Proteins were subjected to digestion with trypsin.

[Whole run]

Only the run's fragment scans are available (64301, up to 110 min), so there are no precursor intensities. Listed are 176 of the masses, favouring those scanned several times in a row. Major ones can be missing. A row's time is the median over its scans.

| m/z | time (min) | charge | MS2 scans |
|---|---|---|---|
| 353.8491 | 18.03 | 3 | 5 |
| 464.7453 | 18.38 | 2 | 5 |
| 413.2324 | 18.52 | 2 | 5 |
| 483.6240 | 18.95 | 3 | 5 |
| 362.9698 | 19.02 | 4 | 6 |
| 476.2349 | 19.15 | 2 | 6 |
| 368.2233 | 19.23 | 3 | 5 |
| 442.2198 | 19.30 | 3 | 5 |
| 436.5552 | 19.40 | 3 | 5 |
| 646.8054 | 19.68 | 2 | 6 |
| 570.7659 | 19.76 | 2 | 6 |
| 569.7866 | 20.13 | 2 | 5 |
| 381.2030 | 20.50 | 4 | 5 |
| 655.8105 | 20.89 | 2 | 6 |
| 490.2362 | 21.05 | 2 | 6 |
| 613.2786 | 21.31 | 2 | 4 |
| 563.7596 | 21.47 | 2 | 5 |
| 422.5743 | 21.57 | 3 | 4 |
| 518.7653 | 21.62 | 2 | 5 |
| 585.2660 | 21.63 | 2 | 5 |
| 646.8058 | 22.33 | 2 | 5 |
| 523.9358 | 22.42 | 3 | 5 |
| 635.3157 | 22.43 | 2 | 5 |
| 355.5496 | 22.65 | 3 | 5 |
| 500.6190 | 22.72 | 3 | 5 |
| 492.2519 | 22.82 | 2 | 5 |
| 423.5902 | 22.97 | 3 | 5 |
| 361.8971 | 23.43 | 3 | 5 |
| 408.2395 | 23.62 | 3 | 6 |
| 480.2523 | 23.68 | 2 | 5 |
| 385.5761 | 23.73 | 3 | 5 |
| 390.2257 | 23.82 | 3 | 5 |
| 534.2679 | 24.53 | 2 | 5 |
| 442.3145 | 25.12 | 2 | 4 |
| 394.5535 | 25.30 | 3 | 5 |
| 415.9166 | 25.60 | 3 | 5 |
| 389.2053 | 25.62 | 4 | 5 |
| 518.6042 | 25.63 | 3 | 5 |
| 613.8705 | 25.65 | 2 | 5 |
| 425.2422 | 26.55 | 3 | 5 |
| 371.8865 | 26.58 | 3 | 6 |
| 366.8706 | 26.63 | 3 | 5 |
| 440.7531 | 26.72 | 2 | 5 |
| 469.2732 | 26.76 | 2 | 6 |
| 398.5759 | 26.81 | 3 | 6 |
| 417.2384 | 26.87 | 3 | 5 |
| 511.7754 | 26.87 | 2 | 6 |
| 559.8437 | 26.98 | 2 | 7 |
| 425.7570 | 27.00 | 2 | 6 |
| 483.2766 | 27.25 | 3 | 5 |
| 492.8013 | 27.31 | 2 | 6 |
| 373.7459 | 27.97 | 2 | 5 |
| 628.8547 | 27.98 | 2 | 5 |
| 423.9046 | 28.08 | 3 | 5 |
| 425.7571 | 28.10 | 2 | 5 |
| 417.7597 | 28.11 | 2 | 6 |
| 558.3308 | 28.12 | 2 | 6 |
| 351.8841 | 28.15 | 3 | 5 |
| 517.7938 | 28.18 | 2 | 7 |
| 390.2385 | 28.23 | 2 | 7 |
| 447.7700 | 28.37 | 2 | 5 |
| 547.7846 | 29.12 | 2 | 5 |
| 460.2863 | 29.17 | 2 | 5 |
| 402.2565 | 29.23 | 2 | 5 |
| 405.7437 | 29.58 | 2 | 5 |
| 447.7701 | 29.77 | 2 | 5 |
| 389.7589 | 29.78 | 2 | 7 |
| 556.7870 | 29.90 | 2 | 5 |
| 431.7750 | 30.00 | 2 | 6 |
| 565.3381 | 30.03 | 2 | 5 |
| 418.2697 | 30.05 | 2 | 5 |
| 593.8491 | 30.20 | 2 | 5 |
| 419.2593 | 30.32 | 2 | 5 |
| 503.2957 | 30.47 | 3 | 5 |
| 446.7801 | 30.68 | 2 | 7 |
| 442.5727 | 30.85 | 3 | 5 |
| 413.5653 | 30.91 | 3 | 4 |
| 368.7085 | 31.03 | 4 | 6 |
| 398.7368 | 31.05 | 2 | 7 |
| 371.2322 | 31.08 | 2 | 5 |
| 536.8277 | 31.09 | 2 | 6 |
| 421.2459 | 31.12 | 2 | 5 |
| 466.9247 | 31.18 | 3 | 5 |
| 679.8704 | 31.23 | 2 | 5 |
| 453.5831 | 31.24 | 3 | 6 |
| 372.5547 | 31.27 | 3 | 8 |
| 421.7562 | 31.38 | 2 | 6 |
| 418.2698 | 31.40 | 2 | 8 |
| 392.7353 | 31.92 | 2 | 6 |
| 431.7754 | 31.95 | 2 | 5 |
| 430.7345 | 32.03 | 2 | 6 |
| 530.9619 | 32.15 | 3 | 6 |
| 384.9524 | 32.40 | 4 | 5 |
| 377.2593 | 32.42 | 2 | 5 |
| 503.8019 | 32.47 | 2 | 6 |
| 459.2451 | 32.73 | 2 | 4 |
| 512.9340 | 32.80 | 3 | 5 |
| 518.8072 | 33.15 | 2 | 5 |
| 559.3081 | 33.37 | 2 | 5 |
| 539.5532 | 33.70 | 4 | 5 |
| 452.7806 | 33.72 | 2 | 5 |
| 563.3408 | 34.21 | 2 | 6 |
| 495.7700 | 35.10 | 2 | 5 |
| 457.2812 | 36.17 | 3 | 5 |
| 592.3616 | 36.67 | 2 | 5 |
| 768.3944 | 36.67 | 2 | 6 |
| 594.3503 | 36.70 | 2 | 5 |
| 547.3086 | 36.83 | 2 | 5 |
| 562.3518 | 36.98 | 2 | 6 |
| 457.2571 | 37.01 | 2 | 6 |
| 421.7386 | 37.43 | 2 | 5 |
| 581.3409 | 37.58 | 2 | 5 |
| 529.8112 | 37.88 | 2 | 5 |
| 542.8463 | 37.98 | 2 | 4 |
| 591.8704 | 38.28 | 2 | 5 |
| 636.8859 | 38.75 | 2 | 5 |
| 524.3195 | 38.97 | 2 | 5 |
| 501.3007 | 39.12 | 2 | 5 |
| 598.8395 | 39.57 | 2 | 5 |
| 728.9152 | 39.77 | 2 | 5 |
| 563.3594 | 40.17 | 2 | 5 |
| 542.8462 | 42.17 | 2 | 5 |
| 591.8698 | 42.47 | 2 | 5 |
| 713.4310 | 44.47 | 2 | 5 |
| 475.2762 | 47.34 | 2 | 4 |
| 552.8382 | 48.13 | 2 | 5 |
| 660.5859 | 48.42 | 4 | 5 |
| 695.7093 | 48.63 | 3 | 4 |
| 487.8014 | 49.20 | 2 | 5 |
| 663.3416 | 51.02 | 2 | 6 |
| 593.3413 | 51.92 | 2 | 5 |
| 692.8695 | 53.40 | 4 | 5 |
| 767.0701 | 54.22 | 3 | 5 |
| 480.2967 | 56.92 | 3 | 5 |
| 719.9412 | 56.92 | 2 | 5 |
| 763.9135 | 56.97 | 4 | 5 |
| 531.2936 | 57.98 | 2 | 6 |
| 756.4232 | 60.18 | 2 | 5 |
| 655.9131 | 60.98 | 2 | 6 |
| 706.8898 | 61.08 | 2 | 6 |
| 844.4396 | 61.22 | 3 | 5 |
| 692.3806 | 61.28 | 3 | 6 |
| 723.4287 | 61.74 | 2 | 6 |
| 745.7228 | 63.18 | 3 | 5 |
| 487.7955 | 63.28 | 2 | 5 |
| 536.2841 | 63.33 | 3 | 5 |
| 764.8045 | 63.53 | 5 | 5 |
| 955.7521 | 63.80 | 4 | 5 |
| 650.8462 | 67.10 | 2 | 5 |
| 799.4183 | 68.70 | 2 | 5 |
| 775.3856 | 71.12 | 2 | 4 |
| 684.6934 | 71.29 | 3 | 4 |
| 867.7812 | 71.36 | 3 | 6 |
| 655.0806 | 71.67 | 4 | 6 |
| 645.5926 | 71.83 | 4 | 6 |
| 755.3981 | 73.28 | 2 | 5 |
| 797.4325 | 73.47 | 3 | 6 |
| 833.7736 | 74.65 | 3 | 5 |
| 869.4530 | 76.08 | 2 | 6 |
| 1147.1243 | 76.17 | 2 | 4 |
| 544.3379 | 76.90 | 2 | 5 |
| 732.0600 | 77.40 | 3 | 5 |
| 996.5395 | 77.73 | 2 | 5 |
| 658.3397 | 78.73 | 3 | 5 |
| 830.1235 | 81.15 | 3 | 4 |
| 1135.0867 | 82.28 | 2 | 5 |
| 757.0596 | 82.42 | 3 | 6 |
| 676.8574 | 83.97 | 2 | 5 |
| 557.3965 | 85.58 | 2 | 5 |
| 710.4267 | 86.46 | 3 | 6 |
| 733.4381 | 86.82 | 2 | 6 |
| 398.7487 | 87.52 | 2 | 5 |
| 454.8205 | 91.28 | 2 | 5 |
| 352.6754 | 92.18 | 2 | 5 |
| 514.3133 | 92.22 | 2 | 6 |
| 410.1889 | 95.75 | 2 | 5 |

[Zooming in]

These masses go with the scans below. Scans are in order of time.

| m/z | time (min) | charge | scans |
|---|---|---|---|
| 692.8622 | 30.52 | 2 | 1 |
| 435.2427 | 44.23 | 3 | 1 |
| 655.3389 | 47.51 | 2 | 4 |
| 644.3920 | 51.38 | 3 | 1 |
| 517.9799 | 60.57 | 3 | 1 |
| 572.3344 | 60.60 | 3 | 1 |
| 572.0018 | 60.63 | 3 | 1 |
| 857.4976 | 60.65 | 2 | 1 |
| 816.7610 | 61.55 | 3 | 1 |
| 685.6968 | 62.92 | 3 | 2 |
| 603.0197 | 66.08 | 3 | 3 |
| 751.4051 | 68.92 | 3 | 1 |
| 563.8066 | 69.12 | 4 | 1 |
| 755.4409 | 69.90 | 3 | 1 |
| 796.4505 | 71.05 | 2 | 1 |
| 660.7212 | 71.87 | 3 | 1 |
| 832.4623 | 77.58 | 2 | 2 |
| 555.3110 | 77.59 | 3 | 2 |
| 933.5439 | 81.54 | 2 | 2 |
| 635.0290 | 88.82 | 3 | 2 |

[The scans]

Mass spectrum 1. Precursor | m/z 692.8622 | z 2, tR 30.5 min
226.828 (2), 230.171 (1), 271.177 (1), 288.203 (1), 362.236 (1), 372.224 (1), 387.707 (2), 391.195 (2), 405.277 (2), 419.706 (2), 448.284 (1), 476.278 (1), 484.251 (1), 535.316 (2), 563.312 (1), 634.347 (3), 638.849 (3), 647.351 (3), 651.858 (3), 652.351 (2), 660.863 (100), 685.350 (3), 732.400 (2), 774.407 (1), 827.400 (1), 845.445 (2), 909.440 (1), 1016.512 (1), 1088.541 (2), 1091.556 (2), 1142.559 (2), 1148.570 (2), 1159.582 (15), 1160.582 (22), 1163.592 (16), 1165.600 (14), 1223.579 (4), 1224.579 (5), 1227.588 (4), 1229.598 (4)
Candidates:
  (tmtpro)-GNSAM(ox)GASTLR - 90%
Labelled peaks: 271.177 -> y2-NH3, 288.203 -> y2, 362.236 -> b1, 372.224 -> y3-NH3, 448.284 -> a2, 476.278 -> b2, 535.316 -> a3, 563.312 -> b3, 634.347 -> b4, 660.863 -> precursor-CH4SO(2+), 774.407 -> b6-CH4SO, 845.445 -> y9-CH4SO, 909.440 -> b7

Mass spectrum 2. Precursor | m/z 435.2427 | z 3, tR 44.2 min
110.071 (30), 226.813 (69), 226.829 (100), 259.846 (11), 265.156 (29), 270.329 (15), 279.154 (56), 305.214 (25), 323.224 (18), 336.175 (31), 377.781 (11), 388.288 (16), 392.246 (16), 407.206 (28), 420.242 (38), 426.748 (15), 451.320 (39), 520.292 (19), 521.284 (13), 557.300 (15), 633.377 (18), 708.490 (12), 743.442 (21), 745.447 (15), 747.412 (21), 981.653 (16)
Candidates:
  (tmtpro)-N(deam)HNLIMTR - 99%
Labelled peaks: 110.071 -> Imm-H, 279.154 -> b2(2+), 305.214 -> cleaved tag, 336.175 -> b3(2+), 392.246 -> a1, 407.206 -> y3, 420.242 -> b1, 520.292 -> y4, 557.300 -> b2, 633.377 -> y5, 747.412 -> y6

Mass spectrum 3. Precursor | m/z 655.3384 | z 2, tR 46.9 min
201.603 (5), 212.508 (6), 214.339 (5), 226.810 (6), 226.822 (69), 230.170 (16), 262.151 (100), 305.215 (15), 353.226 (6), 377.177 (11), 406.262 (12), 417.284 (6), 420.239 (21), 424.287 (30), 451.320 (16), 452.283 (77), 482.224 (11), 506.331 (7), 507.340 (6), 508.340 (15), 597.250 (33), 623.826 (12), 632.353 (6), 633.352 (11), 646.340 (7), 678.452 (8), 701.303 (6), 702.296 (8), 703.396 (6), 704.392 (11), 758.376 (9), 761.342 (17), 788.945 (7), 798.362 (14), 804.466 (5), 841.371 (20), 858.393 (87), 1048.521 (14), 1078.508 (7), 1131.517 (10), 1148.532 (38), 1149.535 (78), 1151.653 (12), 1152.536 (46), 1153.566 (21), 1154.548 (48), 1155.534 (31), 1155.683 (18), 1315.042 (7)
Candidates:
  (tmtpro)-FPPSAEDSR - 80%
Labelled peaks: 262.151 -> y2, 305.215 -> cleaved tag, 377.177 -> y3, 424.287 -> a1, 452.283 -> b1, 482.224 -> int. PPSAE, 597.250 -> int. PPSAED, 761.342 -> y7, 841.371 -> y8-NH3, 858.393 -> y8, 1048.521 -> b7

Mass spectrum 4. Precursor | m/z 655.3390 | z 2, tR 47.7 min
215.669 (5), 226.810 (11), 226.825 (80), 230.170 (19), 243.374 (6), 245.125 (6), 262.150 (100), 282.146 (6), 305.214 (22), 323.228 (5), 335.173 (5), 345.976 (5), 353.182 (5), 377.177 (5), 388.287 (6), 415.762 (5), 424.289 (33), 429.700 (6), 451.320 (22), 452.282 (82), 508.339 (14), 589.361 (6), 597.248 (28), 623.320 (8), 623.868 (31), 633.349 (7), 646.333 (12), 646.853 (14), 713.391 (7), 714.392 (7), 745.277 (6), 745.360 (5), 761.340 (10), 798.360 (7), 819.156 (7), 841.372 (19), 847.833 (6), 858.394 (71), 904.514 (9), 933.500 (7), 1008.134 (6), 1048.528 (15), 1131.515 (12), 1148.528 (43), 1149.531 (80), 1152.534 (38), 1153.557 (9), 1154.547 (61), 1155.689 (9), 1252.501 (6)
Candidates:
  (tmtpro)-FPPSAEDSR - 55%
Labelled peaks: 245.125 -> y2-NH3, 262.150 -> y2, 282.146 -> int. PPS, 305.214 -> cleaved tag, 353.182 -> int. PPSA, 377.177 -> y3, 424.289 -> a1, 429.700 -> y8(2+), 452.282 -> b1, 597.248 -> int. PPSAED, 646.333 -> precursor-H2O(2+), 761.340 -> y7, 841.372 -> y8-NH3, 858.394 -> y8, 933.500 -> b6, 1048.528 -> b7

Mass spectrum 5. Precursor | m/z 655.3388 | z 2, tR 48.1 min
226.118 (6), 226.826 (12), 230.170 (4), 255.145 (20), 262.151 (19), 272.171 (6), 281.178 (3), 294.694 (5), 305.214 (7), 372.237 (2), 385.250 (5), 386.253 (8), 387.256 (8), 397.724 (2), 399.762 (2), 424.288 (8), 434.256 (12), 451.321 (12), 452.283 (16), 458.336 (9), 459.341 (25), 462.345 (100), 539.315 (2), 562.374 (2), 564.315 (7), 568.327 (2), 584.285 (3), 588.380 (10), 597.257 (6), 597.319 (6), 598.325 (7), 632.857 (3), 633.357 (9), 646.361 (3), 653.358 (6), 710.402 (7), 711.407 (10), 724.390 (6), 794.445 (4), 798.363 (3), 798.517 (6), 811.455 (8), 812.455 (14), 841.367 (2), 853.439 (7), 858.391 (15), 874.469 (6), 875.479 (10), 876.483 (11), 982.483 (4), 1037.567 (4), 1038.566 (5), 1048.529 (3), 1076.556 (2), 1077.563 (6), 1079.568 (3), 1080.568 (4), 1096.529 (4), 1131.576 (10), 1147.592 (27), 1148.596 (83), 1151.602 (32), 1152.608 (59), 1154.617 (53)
Candidates: no confident match
Seems to contain ions of: (tmtpro)-YAGGAEENAPLHK(tmtpro) [z=3] - 451.321 -> y1, 539.315 -> b2, 588.380 -> y2, 653.358 -> b4, 724.390 -> b5, 798.517 -> y4, 853.439 -> b6, 982.483 -> b7, 1096.529 -> b8

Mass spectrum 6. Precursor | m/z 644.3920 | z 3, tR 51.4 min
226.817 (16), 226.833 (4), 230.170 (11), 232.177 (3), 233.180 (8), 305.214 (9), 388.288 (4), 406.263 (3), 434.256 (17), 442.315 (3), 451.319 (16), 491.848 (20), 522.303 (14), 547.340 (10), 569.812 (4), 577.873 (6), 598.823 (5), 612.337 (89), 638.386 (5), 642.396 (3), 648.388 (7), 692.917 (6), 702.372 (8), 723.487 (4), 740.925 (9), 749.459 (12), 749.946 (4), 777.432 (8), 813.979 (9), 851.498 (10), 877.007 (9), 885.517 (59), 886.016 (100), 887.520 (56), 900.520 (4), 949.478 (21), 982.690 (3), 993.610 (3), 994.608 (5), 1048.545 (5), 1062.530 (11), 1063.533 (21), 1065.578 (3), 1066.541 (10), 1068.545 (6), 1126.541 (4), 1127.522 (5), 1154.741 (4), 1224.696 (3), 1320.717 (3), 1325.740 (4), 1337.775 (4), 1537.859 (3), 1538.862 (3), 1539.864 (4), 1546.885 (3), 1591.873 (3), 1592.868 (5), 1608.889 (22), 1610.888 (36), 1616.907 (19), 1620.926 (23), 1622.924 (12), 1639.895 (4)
Candidates:
  (tmtpro)-ELTEGDVK(tmtpro)K(tmtpro) - 99%
Labelled peaks: 305.214 -> cleaved tag, 406.263 -> a1, 434.256 -> b1, 442.315 -> y2(2+), 451.319 -> y1, 491.848 -> y3(2+), 547.340 -> b2, 577.873 -> y5(2+), 638.386 -> precursor-H2O(3+), 642.396 -> y6(2+), 648.388 -> b3, 692.917 -> y7(2+), 740.925 -> b8(2+), 749.459 -> y8(2+), 777.432 -> b4, 949.478 -> b6, 982.690 -> y3, 1048.545 -> b7, 1154.741 -> y5

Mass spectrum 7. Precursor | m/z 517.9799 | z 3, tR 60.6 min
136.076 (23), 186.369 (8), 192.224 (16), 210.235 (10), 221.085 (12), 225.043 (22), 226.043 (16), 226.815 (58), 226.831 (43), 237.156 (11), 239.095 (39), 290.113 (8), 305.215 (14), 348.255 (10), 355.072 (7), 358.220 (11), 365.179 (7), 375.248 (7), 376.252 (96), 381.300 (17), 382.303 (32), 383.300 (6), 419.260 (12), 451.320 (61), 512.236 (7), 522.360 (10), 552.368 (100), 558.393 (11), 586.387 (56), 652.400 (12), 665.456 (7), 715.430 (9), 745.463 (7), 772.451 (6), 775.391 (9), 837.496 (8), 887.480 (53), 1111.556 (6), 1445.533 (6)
Candidates:
  (tmtpro)-APLEGDITK(tmtpro) - 99%
Labelled peaks: 305.215 -> cleaved tag, 348.255 -> a1, 376.252 -> b1, 451.320 -> y1, 512.236 -> int. PLEGD, 552.368 -> y2, 558.393 -> a3, 586.387 -> b3, 665.456 -> y3, 715.430 -> b4, 772.451 -> b5, 837.496 -> y5, 887.480 -> b6

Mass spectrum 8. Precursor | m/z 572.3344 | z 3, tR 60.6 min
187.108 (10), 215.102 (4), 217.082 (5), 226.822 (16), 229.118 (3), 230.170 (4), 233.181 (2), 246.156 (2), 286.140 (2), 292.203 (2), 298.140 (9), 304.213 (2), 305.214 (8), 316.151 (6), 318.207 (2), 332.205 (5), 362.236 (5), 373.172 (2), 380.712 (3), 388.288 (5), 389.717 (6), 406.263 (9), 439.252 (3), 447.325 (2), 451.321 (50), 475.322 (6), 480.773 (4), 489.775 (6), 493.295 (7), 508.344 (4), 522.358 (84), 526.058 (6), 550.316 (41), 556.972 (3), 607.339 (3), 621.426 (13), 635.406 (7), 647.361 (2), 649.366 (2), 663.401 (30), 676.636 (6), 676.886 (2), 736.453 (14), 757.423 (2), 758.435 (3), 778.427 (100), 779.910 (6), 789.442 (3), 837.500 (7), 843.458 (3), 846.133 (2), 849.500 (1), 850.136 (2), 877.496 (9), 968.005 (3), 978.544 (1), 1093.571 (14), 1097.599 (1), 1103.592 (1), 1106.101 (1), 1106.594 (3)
Candidates:
  (tmtpro)-TSGIDVTDVAK(tmtpro) isolated at M+1 - 99%
Labelled peaks: 187.108 -> int. DV-CO, 215.102 -> int. DV, 217.082 -> int. TD, 229.118 -> int. ID, 286.140 -> int. GID, 298.140 -> int. DVT-H2O, 305.214 -> cleaved tag, 316.151 -> int. DVT, 373.172 -> int. SGID, 406.263 -> b1, 451.321 -> y1, 493.295 -> b2, 522.358 -> y2, 550.316 -> b3, 621.426 -> y3, 635.406 -> a4, 663.401 -> b4, 736.453 -> y4, 778.427 -> b5, 837.500 -> y5, 849.500 -> a6, 877.496 -> b6, 978.544 -> b7, 1093.571 -> b8

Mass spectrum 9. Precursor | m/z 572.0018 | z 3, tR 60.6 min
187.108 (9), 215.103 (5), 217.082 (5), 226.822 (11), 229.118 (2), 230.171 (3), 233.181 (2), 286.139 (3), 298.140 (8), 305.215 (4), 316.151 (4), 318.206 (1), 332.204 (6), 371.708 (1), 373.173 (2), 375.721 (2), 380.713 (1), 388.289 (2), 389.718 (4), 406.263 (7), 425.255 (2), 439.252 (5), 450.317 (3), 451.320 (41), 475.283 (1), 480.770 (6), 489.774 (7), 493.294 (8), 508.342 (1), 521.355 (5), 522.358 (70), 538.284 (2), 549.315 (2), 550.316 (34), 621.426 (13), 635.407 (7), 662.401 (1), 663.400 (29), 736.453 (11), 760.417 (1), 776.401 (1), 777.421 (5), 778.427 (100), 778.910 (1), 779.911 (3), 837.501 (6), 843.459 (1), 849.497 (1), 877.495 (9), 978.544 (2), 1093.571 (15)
Candidates:
  (tmtpro)-TSGIDVTDVAK(tmtpro) - 99%
Labelled peaks: 187.108 -> int. DV-CO, 215.103 -> int. DV, 217.082 -> int. TD, 229.118 -> int. ID, 286.139 -> int. GID, 298.140 -> int. DVT-H2O, 305.215 -> cleaved tag, 316.151 -> int. DVT, 373.173 -> int. SGID, 406.263 -> b1, 451.320 -> y1, 475.283 -> b2-H2O, 493.294 -> b2, 522.358 -> y2, 550.316 -> b3, 621.426 -> y3, 635.407 -> a4, 663.400 -> b4, 736.453 -> y4, 760.417 -> b5-H2O, 778.427 -> b5, 837.501 -> y5, 849.497 -> a6, 877.495 -> b6, 978.544 -> b7, 1093.571 -> b8

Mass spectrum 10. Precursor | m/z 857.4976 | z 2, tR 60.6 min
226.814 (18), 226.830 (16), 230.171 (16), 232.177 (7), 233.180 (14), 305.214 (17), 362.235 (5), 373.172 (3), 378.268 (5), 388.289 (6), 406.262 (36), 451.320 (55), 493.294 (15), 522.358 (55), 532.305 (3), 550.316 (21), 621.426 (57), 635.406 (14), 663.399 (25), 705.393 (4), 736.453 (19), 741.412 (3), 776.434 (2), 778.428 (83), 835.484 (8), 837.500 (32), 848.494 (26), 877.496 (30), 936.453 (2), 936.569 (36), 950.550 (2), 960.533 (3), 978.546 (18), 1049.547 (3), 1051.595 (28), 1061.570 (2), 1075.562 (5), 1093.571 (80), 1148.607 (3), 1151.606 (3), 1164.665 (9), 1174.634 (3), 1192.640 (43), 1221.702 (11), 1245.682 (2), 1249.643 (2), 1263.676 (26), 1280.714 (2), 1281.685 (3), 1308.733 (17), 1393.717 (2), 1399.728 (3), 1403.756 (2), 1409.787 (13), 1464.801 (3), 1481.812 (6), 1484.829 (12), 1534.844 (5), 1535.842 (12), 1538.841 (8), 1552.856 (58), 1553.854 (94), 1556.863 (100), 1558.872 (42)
The same neutral mass as scan 9, at another charge and at about the same time. Recurring here: that scan's b6, b7, b8, y1, y2, y3, y4 and y5.
Candidates:
  (tmtpro)-TSGIDVTDVAK(tmtpro) - 99%
Labelled peaks: 305.214 -> cleaved tag, 373.172 -> int. SGID, 378.268 -> a1, 406.262 -> b1, 451.320 -> y1, 493.294 -> b2, 522.358 -> y2, 532.305 -> b3-H2O, 550.316 -> b3, 621.426 -> y3, 635.406 -> a4, 663.399 -> b4, 736.453 -> y4, 778.428 -> b5, 837.500 -> y5, 848.494 -> precursor-H2O(2+), 877.496 -> b6, 936.569 -> y6, 950.550 -> a7, 960.533 -> b7-H2O, 978.546 -> b7, 1051.595 -> y7, 1075.562 -> b8-H2O, 1093.571 -> b8, 1174.634 -> b9-H2O, 1192.640 -> b9, 1221.702 -> y9, 1263.676 -> b10, 1308.733 -> y10

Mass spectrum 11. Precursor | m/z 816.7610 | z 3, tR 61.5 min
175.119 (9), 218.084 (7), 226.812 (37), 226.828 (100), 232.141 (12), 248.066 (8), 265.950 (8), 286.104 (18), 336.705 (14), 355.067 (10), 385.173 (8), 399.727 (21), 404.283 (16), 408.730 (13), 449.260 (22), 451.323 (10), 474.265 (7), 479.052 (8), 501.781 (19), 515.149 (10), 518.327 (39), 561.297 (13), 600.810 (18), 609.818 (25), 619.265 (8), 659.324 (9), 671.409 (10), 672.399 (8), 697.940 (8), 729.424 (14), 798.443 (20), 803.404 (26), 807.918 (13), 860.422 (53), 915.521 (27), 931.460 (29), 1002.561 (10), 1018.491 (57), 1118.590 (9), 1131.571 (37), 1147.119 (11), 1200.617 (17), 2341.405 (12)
Candidates:
  (tmtpro)-VNPGGSVSDTVISAGGGQSLQ(deam)GR - 98%
Labelled peaks: 175.119 -> y1, 232.141 -> y2, 404.283 -> b1, 474.265 -> y4, 518.327 -> b2, 561.297 -> y5, 672.399 -> b4, 729.424 -> b5, 798.443 -> b6-H2O, 803.404 -> y8, 807.918 -> y17-H2O(2+), 860.422 -> y9, 915.521 -> b7, 931.460 -> y10, 1002.561 -> b8, 1018.491 -> y11, 1131.571 -> y12, 1200.617 -> b10-H2O

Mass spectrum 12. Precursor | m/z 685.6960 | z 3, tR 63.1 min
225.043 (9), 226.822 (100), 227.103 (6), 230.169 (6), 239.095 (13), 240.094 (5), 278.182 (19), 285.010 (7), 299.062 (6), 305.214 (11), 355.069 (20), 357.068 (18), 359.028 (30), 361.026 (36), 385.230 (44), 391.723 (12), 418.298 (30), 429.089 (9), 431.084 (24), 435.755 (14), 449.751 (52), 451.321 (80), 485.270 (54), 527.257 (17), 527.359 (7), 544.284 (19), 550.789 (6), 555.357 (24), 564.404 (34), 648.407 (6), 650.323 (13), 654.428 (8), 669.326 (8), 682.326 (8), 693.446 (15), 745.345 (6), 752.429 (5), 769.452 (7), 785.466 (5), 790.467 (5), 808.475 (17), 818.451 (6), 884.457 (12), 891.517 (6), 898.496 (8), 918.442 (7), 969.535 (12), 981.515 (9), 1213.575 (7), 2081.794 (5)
Candidates:
  (tmtpro)-LHVDEAMM(ox)DEIK(tmtpro) - 95%
Labelled peaks: 278.182 -> b2(2+), 305.214 -> cleaved tag, 385.230 -> b4(2+), 418.298 -> b1, 449.751 -> b5(2+), 451.321 -> y1, 485.270 -> b6(2+), 527.359 -> a2, 550.789 -> b7(2+), 555.357 -> b2, 564.404 -> y2, 654.428 -> b3, 693.446 -> y3, 769.452 -> b4, 790.467 -> y4-H2O, 808.475 -> y4, 898.496 -> b5, 969.535 -> b6

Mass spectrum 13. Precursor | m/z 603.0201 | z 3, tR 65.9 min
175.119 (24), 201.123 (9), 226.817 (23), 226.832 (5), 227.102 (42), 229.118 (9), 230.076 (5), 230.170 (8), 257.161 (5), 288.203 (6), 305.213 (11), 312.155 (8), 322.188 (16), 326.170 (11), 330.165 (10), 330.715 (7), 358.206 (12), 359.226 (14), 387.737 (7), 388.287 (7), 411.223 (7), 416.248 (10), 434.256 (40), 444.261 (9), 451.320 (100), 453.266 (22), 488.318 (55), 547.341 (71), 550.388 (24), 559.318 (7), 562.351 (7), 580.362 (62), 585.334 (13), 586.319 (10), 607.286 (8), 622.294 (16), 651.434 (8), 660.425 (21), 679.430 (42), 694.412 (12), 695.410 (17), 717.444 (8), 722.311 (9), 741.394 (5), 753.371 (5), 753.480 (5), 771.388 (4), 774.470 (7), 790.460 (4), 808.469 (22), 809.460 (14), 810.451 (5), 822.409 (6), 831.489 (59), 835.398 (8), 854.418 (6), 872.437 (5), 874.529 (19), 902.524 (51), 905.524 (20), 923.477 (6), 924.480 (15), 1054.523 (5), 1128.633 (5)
Candidates:
  (tmtpro)-ELLGGGAPEVEK(tmtpro) - 99%
Labelled peaks: 201.123 -> int. EV-CO, 227.102 -> int. PE, 229.118 -> int. EV, 305.213 -> cleaved tag, 326.170 -> int. PEV, 434.256 -> b1, 444.261 -> y5-H2O(2+), 451.320 -> y1, 453.266 -> y5(2+), 547.341 -> b2, 562.351 -> y2-H2O, 580.362 -> y2, 660.425 -> b3, 679.430 -> y3, 717.444 -> b4, 774.470 -> b5, 790.460 -> y4-H2O, 808.469 -> y4, 831.489 -> b6, 874.529 -> a7, 902.524 -> b7, 905.524 -> y5
Likely co-fragmented peptide: (tmtpro)-YDSTTLTVGAGDFR [z=3] - 175.119 -> y1, 322.188 -> y2, 622.294 -> y6, 771.388 -> b4, 822.409 -> y8, 872.437 -> b5

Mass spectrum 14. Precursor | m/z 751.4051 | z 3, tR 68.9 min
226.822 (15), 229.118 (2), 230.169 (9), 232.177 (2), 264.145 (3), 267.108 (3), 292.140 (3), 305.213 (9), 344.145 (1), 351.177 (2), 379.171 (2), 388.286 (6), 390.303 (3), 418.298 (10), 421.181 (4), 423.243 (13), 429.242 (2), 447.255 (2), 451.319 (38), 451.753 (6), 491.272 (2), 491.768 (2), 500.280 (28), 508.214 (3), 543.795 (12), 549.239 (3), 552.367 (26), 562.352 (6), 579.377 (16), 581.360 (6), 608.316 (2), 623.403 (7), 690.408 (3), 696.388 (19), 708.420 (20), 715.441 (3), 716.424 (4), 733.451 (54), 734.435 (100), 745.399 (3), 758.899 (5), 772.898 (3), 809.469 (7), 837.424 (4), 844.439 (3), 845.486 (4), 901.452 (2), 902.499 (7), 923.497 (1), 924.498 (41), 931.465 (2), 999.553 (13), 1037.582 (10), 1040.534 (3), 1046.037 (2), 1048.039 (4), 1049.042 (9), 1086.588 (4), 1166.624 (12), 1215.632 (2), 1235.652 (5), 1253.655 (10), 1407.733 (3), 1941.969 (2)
Candidates:
  (tmtpro)-LYDLDIESPGHEQK(tmtpro) - 99%
Labelled peaks: 229.118 -> int. DL, 267.108 -> int. HE, 292.140 -> int. PGH, 305.213 -> cleaved tag, 344.145 -> int. DLD, 379.171 -> int. SPGH, 390.303 -> a1, 418.298 -> b1, 421.181 -> int. PGHE, 423.243 -> y4(2+), 451.319 -> y1, 451.753 -> y5(2+), 491.272 -> y6-H2O(2+), 491.768 -> y6-NH3(2+), 500.280 -> y6(2+), 543.795 -> y7(2+), 549.239 -> int. PGHEQ, 562.352 -> y2-NH3, 579.377 -> y2, 581.360 -> b2, 608.316 -> y8(2+), 690.408 -> y3-H2O, 696.388 -> b3, 708.420 -> y3, 745.399 -> precursor-H2O(3+), 772.898 -> b11(2+), 809.469 -> b4, 837.424 -> b12(2+), 845.486 -> y4, 901.452 -> b13(2+), 902.499 -> y5, 924.498 -> b5, 999.553 -> y6, 1037.582 -> b6, 1086.588 -> y7, 1166.624 -> b7, 1215.632 -> y8, 1235.652 -> b8-H2O, 1253.655 -> b8, 1407.733 -> b10

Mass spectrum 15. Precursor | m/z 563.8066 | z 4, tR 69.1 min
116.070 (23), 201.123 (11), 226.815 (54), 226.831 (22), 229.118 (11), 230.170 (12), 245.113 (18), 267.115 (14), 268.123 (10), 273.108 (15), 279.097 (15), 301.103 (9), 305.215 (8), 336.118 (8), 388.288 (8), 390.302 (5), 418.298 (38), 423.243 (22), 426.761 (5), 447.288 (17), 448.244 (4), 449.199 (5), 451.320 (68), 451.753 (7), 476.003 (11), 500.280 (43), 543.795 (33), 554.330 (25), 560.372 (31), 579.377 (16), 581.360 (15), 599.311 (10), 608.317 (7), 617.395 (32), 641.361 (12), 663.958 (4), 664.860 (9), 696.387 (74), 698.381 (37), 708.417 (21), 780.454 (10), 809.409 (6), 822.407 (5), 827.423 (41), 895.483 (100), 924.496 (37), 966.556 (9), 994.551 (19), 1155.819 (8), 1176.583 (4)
Same neutral mass as scan 14, in a different charge state and at about the same time. Recurring here: scan 14's y1, y2, y3, y4(2+), y5(2+), y6(2+), y7(2+) and y8(2+).
Candidates:
  (tmtpro)-LYDLDIESPGHEQK(tmtpro) - 99%
Labelled peaks: 201.123 -> int. DL-CO, 229.118 -> int. DL, 279.097 -> int. YD, 305.215 -> cleaved tag, 390.302 -> a1, 418.298 -> b1, 423.243 -> y4(2+), 451.320 -> y1, 451.753 -> y5(2+), 500.280 -> y6(2+), 543.795 -> y7(2+), 579.377 -> y2, 581.360 -> b2, 599.311 -> y8-H2O(2+), 608.317 -> y8(2+), 664.860 -> y9(2+), 696.387 -> b3, 708.417 -> y3, 827.423 -> y12-H2O(2+), 924.496 -> b5

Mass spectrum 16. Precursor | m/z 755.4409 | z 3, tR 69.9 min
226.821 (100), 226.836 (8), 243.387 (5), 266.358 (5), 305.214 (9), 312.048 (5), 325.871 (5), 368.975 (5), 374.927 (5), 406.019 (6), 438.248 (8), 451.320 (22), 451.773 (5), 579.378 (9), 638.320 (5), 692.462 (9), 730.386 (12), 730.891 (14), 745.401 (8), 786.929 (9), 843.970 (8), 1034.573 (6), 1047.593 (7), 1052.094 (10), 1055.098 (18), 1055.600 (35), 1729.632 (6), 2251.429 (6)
Candidates:
  (tmtpro)-QLAERDEELAILQK(tmtpro) - 90%
Labelled peaks: 305.214 -> cleaved tag, 451.320 -> y1, 451.773 -> b5(2+), 579.378 -> y2, 692.462 -> y3, 730.386 -> b10(2+), 730.891 -> b10(2+) M+1, 786.929 -> b11(2+)

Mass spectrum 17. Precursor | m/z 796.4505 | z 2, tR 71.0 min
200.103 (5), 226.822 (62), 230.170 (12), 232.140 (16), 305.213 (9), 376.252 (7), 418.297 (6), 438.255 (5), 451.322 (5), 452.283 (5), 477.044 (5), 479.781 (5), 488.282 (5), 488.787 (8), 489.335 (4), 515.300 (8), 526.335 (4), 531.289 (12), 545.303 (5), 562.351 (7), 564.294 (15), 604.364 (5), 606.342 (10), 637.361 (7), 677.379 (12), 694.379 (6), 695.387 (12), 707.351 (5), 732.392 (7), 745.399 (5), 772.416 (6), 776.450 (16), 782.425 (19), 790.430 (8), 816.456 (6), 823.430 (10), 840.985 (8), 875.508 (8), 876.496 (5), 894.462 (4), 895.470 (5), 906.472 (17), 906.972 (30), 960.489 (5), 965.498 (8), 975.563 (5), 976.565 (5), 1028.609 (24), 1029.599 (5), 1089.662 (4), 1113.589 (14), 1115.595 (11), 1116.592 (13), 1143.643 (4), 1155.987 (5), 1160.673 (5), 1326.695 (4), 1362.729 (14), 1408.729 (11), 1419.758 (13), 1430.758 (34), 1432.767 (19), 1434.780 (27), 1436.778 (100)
Candidates:
  (tmtpro)-GSDLVVTAIAEGR - 99%
Labelled peaks: 232.140 -> y2, 305.213 -> cleaved tag, 545.303 -> y5, 564.294 -> b3, 677.379 -> b4, 776.450 -> b5, 816.456 -> y8, 875.508 -> b6, 976.565 -> b7, 1028.609 -> y10, 1029.599 -> b8-H2O, 1143.643 -> y11, 1160.673 -> b9

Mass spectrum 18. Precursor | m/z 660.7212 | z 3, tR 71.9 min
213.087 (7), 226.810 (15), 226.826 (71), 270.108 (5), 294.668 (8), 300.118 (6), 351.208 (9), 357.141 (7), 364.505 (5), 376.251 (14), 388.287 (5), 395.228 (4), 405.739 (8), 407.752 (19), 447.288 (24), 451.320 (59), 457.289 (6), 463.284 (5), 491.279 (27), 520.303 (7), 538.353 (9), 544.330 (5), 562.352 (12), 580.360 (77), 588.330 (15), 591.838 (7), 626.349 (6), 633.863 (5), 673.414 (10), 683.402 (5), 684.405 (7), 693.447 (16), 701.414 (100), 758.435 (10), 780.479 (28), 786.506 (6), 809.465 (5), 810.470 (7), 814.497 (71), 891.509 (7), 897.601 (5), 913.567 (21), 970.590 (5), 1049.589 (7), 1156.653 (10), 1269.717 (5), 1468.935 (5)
Candidates:
  (tmtpro)-GQ(deam)PILVGTESIEK(tmtpro) - 98%
Labelled peaks: 451.320 -> y1, 463.284 -> a2, 491.279 -> b2, 562.352 -> y2-H2O, 580.360 -> y2, 588.330 -> b3, 683.402 -> b4-H2O, 693.447 -> y3, 701.414 -> b4, 780.479 -> y4, 786.506 -> a5, 814.497 -> b5, 891.509 -> y5-H2O, 913.567 -> b6, 970.590 -> b7, 1049.589 -> y7-H2O

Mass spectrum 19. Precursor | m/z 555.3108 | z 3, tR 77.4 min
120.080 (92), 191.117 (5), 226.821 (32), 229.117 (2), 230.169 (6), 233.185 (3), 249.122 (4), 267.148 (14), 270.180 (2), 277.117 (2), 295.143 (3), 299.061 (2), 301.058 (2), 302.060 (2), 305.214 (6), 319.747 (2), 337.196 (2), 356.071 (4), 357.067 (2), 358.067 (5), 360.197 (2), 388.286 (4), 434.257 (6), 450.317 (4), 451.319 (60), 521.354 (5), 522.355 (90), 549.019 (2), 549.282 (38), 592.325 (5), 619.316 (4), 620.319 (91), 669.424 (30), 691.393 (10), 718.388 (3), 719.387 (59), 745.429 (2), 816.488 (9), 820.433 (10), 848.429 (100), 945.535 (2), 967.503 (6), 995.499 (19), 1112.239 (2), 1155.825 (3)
Candidates:
  (tmtpro)-EDAVEFFAK(tmtpro) - 99%
Labelled peaks: 120.080 -> Imm-F, 229.117 -> int. VE, 249.122 -> int. EF-CO, 267.148 -> int. FF-CO, 277.117 -> int. EF, 295.143 -> int. FF, 305.214 -> cleaved tag, 434.257 -> b1, 451.319 -> y1, 522.355 -> y2, 549.282 -> b2, 592.325 -> a3, 620.319 -> b3, 669.424 -> y3, 691.393 -> a4, 719.387 -> b4, 816.488 -> y4, 820.433 -> a5, 848.429 -> b5, 945.535 -> y5, 967.503 -> a6, 995.499 -> b6

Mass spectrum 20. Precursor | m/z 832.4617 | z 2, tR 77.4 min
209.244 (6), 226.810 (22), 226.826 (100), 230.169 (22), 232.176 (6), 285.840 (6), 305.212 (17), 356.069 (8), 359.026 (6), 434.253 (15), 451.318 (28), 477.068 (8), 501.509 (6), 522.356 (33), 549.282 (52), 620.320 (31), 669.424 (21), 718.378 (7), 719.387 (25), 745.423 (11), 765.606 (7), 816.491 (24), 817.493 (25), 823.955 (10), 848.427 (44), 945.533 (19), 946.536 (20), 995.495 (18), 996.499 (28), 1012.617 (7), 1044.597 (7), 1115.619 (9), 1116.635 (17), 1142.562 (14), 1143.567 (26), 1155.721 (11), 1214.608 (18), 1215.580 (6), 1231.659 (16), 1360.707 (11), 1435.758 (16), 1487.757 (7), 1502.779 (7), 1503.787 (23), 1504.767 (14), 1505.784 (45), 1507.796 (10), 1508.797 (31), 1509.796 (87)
The same neutral mass as scan 19, in a different charge state and at about the same time. Shared peaks include scan 19's b4, b5, b6, y1, y2, y3, y4 and y5.
Candidates:
  (tmtpro)-EDAVEFFAK(tmtpro) - 99%
Labelled peaks: 305.212 -> cleaved tag, 434.253 -> b1, 451.318 -> y1, 522.356 -> y2, 549.282 -> b2, 620.320 -> b3, 669.424 -> y3, 719.387 -> b4, 816.491 -> y4, 817.493 -> y4 M+1, 823.955 -> precursor-NH3(2+), 848.427 -> b5, 945.533 -> y5, 946.536 -> y5 M+1, 995.495 -> b6, 1044.597 -> y6, 1142.562 -> b7

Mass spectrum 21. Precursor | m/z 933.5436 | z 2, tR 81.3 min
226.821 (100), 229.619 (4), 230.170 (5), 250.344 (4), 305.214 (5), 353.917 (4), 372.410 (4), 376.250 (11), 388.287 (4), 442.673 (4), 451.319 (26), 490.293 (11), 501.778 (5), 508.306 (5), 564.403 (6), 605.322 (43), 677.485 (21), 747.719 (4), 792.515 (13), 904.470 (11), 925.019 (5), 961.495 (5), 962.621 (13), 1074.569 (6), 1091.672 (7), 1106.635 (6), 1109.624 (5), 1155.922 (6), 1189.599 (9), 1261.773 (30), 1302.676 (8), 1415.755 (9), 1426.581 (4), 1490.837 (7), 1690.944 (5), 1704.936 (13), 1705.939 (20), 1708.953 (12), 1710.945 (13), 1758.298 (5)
Candidates:
  (tmtpro)-ANN(deam)GIEGIDLLK(tmtpro) - 99%
Labelled peaks: 305.214 -> cleaved tag, 376.250 -> b1, 451.319 -> y1, 490.293 -> b2, 564.403 -> y2, 605.322 -> b3, 677.485 -> y3, 792.515 -> y4, 904.470 -> b6, 961.495 -> b7, 962.621 -> y6, 1074.569 -> b8, 1091.672 -> y7, 1189.599 -> b9, 1261.773 -> y9, 1302.676 -> b10, 1415.755 -> b11, 1490.837 -> y11

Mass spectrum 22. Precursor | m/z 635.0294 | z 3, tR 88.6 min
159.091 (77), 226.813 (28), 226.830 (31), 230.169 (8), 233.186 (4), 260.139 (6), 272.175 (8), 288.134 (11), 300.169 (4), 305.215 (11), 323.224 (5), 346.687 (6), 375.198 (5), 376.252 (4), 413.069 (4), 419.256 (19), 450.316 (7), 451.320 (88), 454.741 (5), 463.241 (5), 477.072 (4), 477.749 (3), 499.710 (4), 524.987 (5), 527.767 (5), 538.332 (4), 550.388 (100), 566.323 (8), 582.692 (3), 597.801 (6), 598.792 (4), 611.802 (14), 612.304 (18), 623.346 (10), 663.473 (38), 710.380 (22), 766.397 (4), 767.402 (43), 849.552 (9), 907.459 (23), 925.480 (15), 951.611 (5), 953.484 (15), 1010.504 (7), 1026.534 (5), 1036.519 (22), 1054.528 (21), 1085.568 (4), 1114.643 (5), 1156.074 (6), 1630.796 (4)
Candidates:
  (tmtpro)-NFGSGWTWLVK(tmtpro) - 99%
Labelled peaks: 159.091 -> Imm-W, 260.139 -> int. WT-CO, 272.175 -> int. WL-CO, 288.134 -> int. WT, 300.169 -> int. WL, 305.215 -> cleaved tag, 419.256 -> b1, 451.320 -> y1, 538.332 -> a2, 550.388 -> y2, 566.323 -> b2, 623.346 -> b3, 663.473 -> y3, 710.380 -> b4, 767.402 -> b5, 849.552 -> y4, 925.480 -> a6, 953.484 -> b6, 1026.534 -> a7, 1036.519 -> b7-H2O, 1054.528 -> b7

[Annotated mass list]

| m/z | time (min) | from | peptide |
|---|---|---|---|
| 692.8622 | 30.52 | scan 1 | (tmtpro)-GNSAM(ox)GASTLR |
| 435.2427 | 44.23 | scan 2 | (tmtpro)-N(deam)HNLIMTR |
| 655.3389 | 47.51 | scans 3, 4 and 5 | (tmtpro)-FPPSAEDSR (uncertain) |
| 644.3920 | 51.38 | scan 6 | (tmtpro)-ELTEGDVK(tmtpro)K(tmtpro) |
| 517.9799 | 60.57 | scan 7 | (tmtpro)-APLEGDITK(tmtpro) |
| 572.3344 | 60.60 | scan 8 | (tmtpro)-TSGIDVTDVAK(tmtpro) isolated at M+1 |
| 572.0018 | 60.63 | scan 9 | (tmtpro)-TSGIDVTDVAK(tmtpro) |
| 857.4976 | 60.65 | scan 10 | (tmtpro)-TSGIDVTDVAK(tmtpro) |
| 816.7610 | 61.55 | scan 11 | (tmtpro)-VNPGGSVSDTVISAGGGQSLQ(deam)GR |
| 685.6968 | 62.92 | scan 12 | (tmtpro)-LHVDEAMM(ox)DEIK(tmtpro) |
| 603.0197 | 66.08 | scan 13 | (tmtpro)-ELLGGGAPEVEK(tmtpro) |
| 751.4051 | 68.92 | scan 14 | (tmtpro)-LYDLDIESPGHEQK(tmtpro) |
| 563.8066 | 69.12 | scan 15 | (tmtpro)-LYDLDIESPGHEQK(tmtpro) |
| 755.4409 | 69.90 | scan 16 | (tmtpro)-QLAERDEELAILQK(tmtpro) |
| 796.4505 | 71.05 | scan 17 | (tmtpro)-GSDLVVTAIAEGR |
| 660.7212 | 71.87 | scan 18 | (tmtpro)-GQ(deam)PILVGTESIEK(tmtpro) |
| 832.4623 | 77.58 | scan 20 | (tmtpro)-EDAVEFFAK(tmtpro) |
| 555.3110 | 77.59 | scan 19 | (tmtpro)-EDAVEFFAK(tmtpro) |
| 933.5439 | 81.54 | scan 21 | (tmtpro)-ANN(deam)GIEGIDLLK(tmtpro) |
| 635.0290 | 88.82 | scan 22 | (tmtpro)-NFGSGWTWLVK(tmtpro) |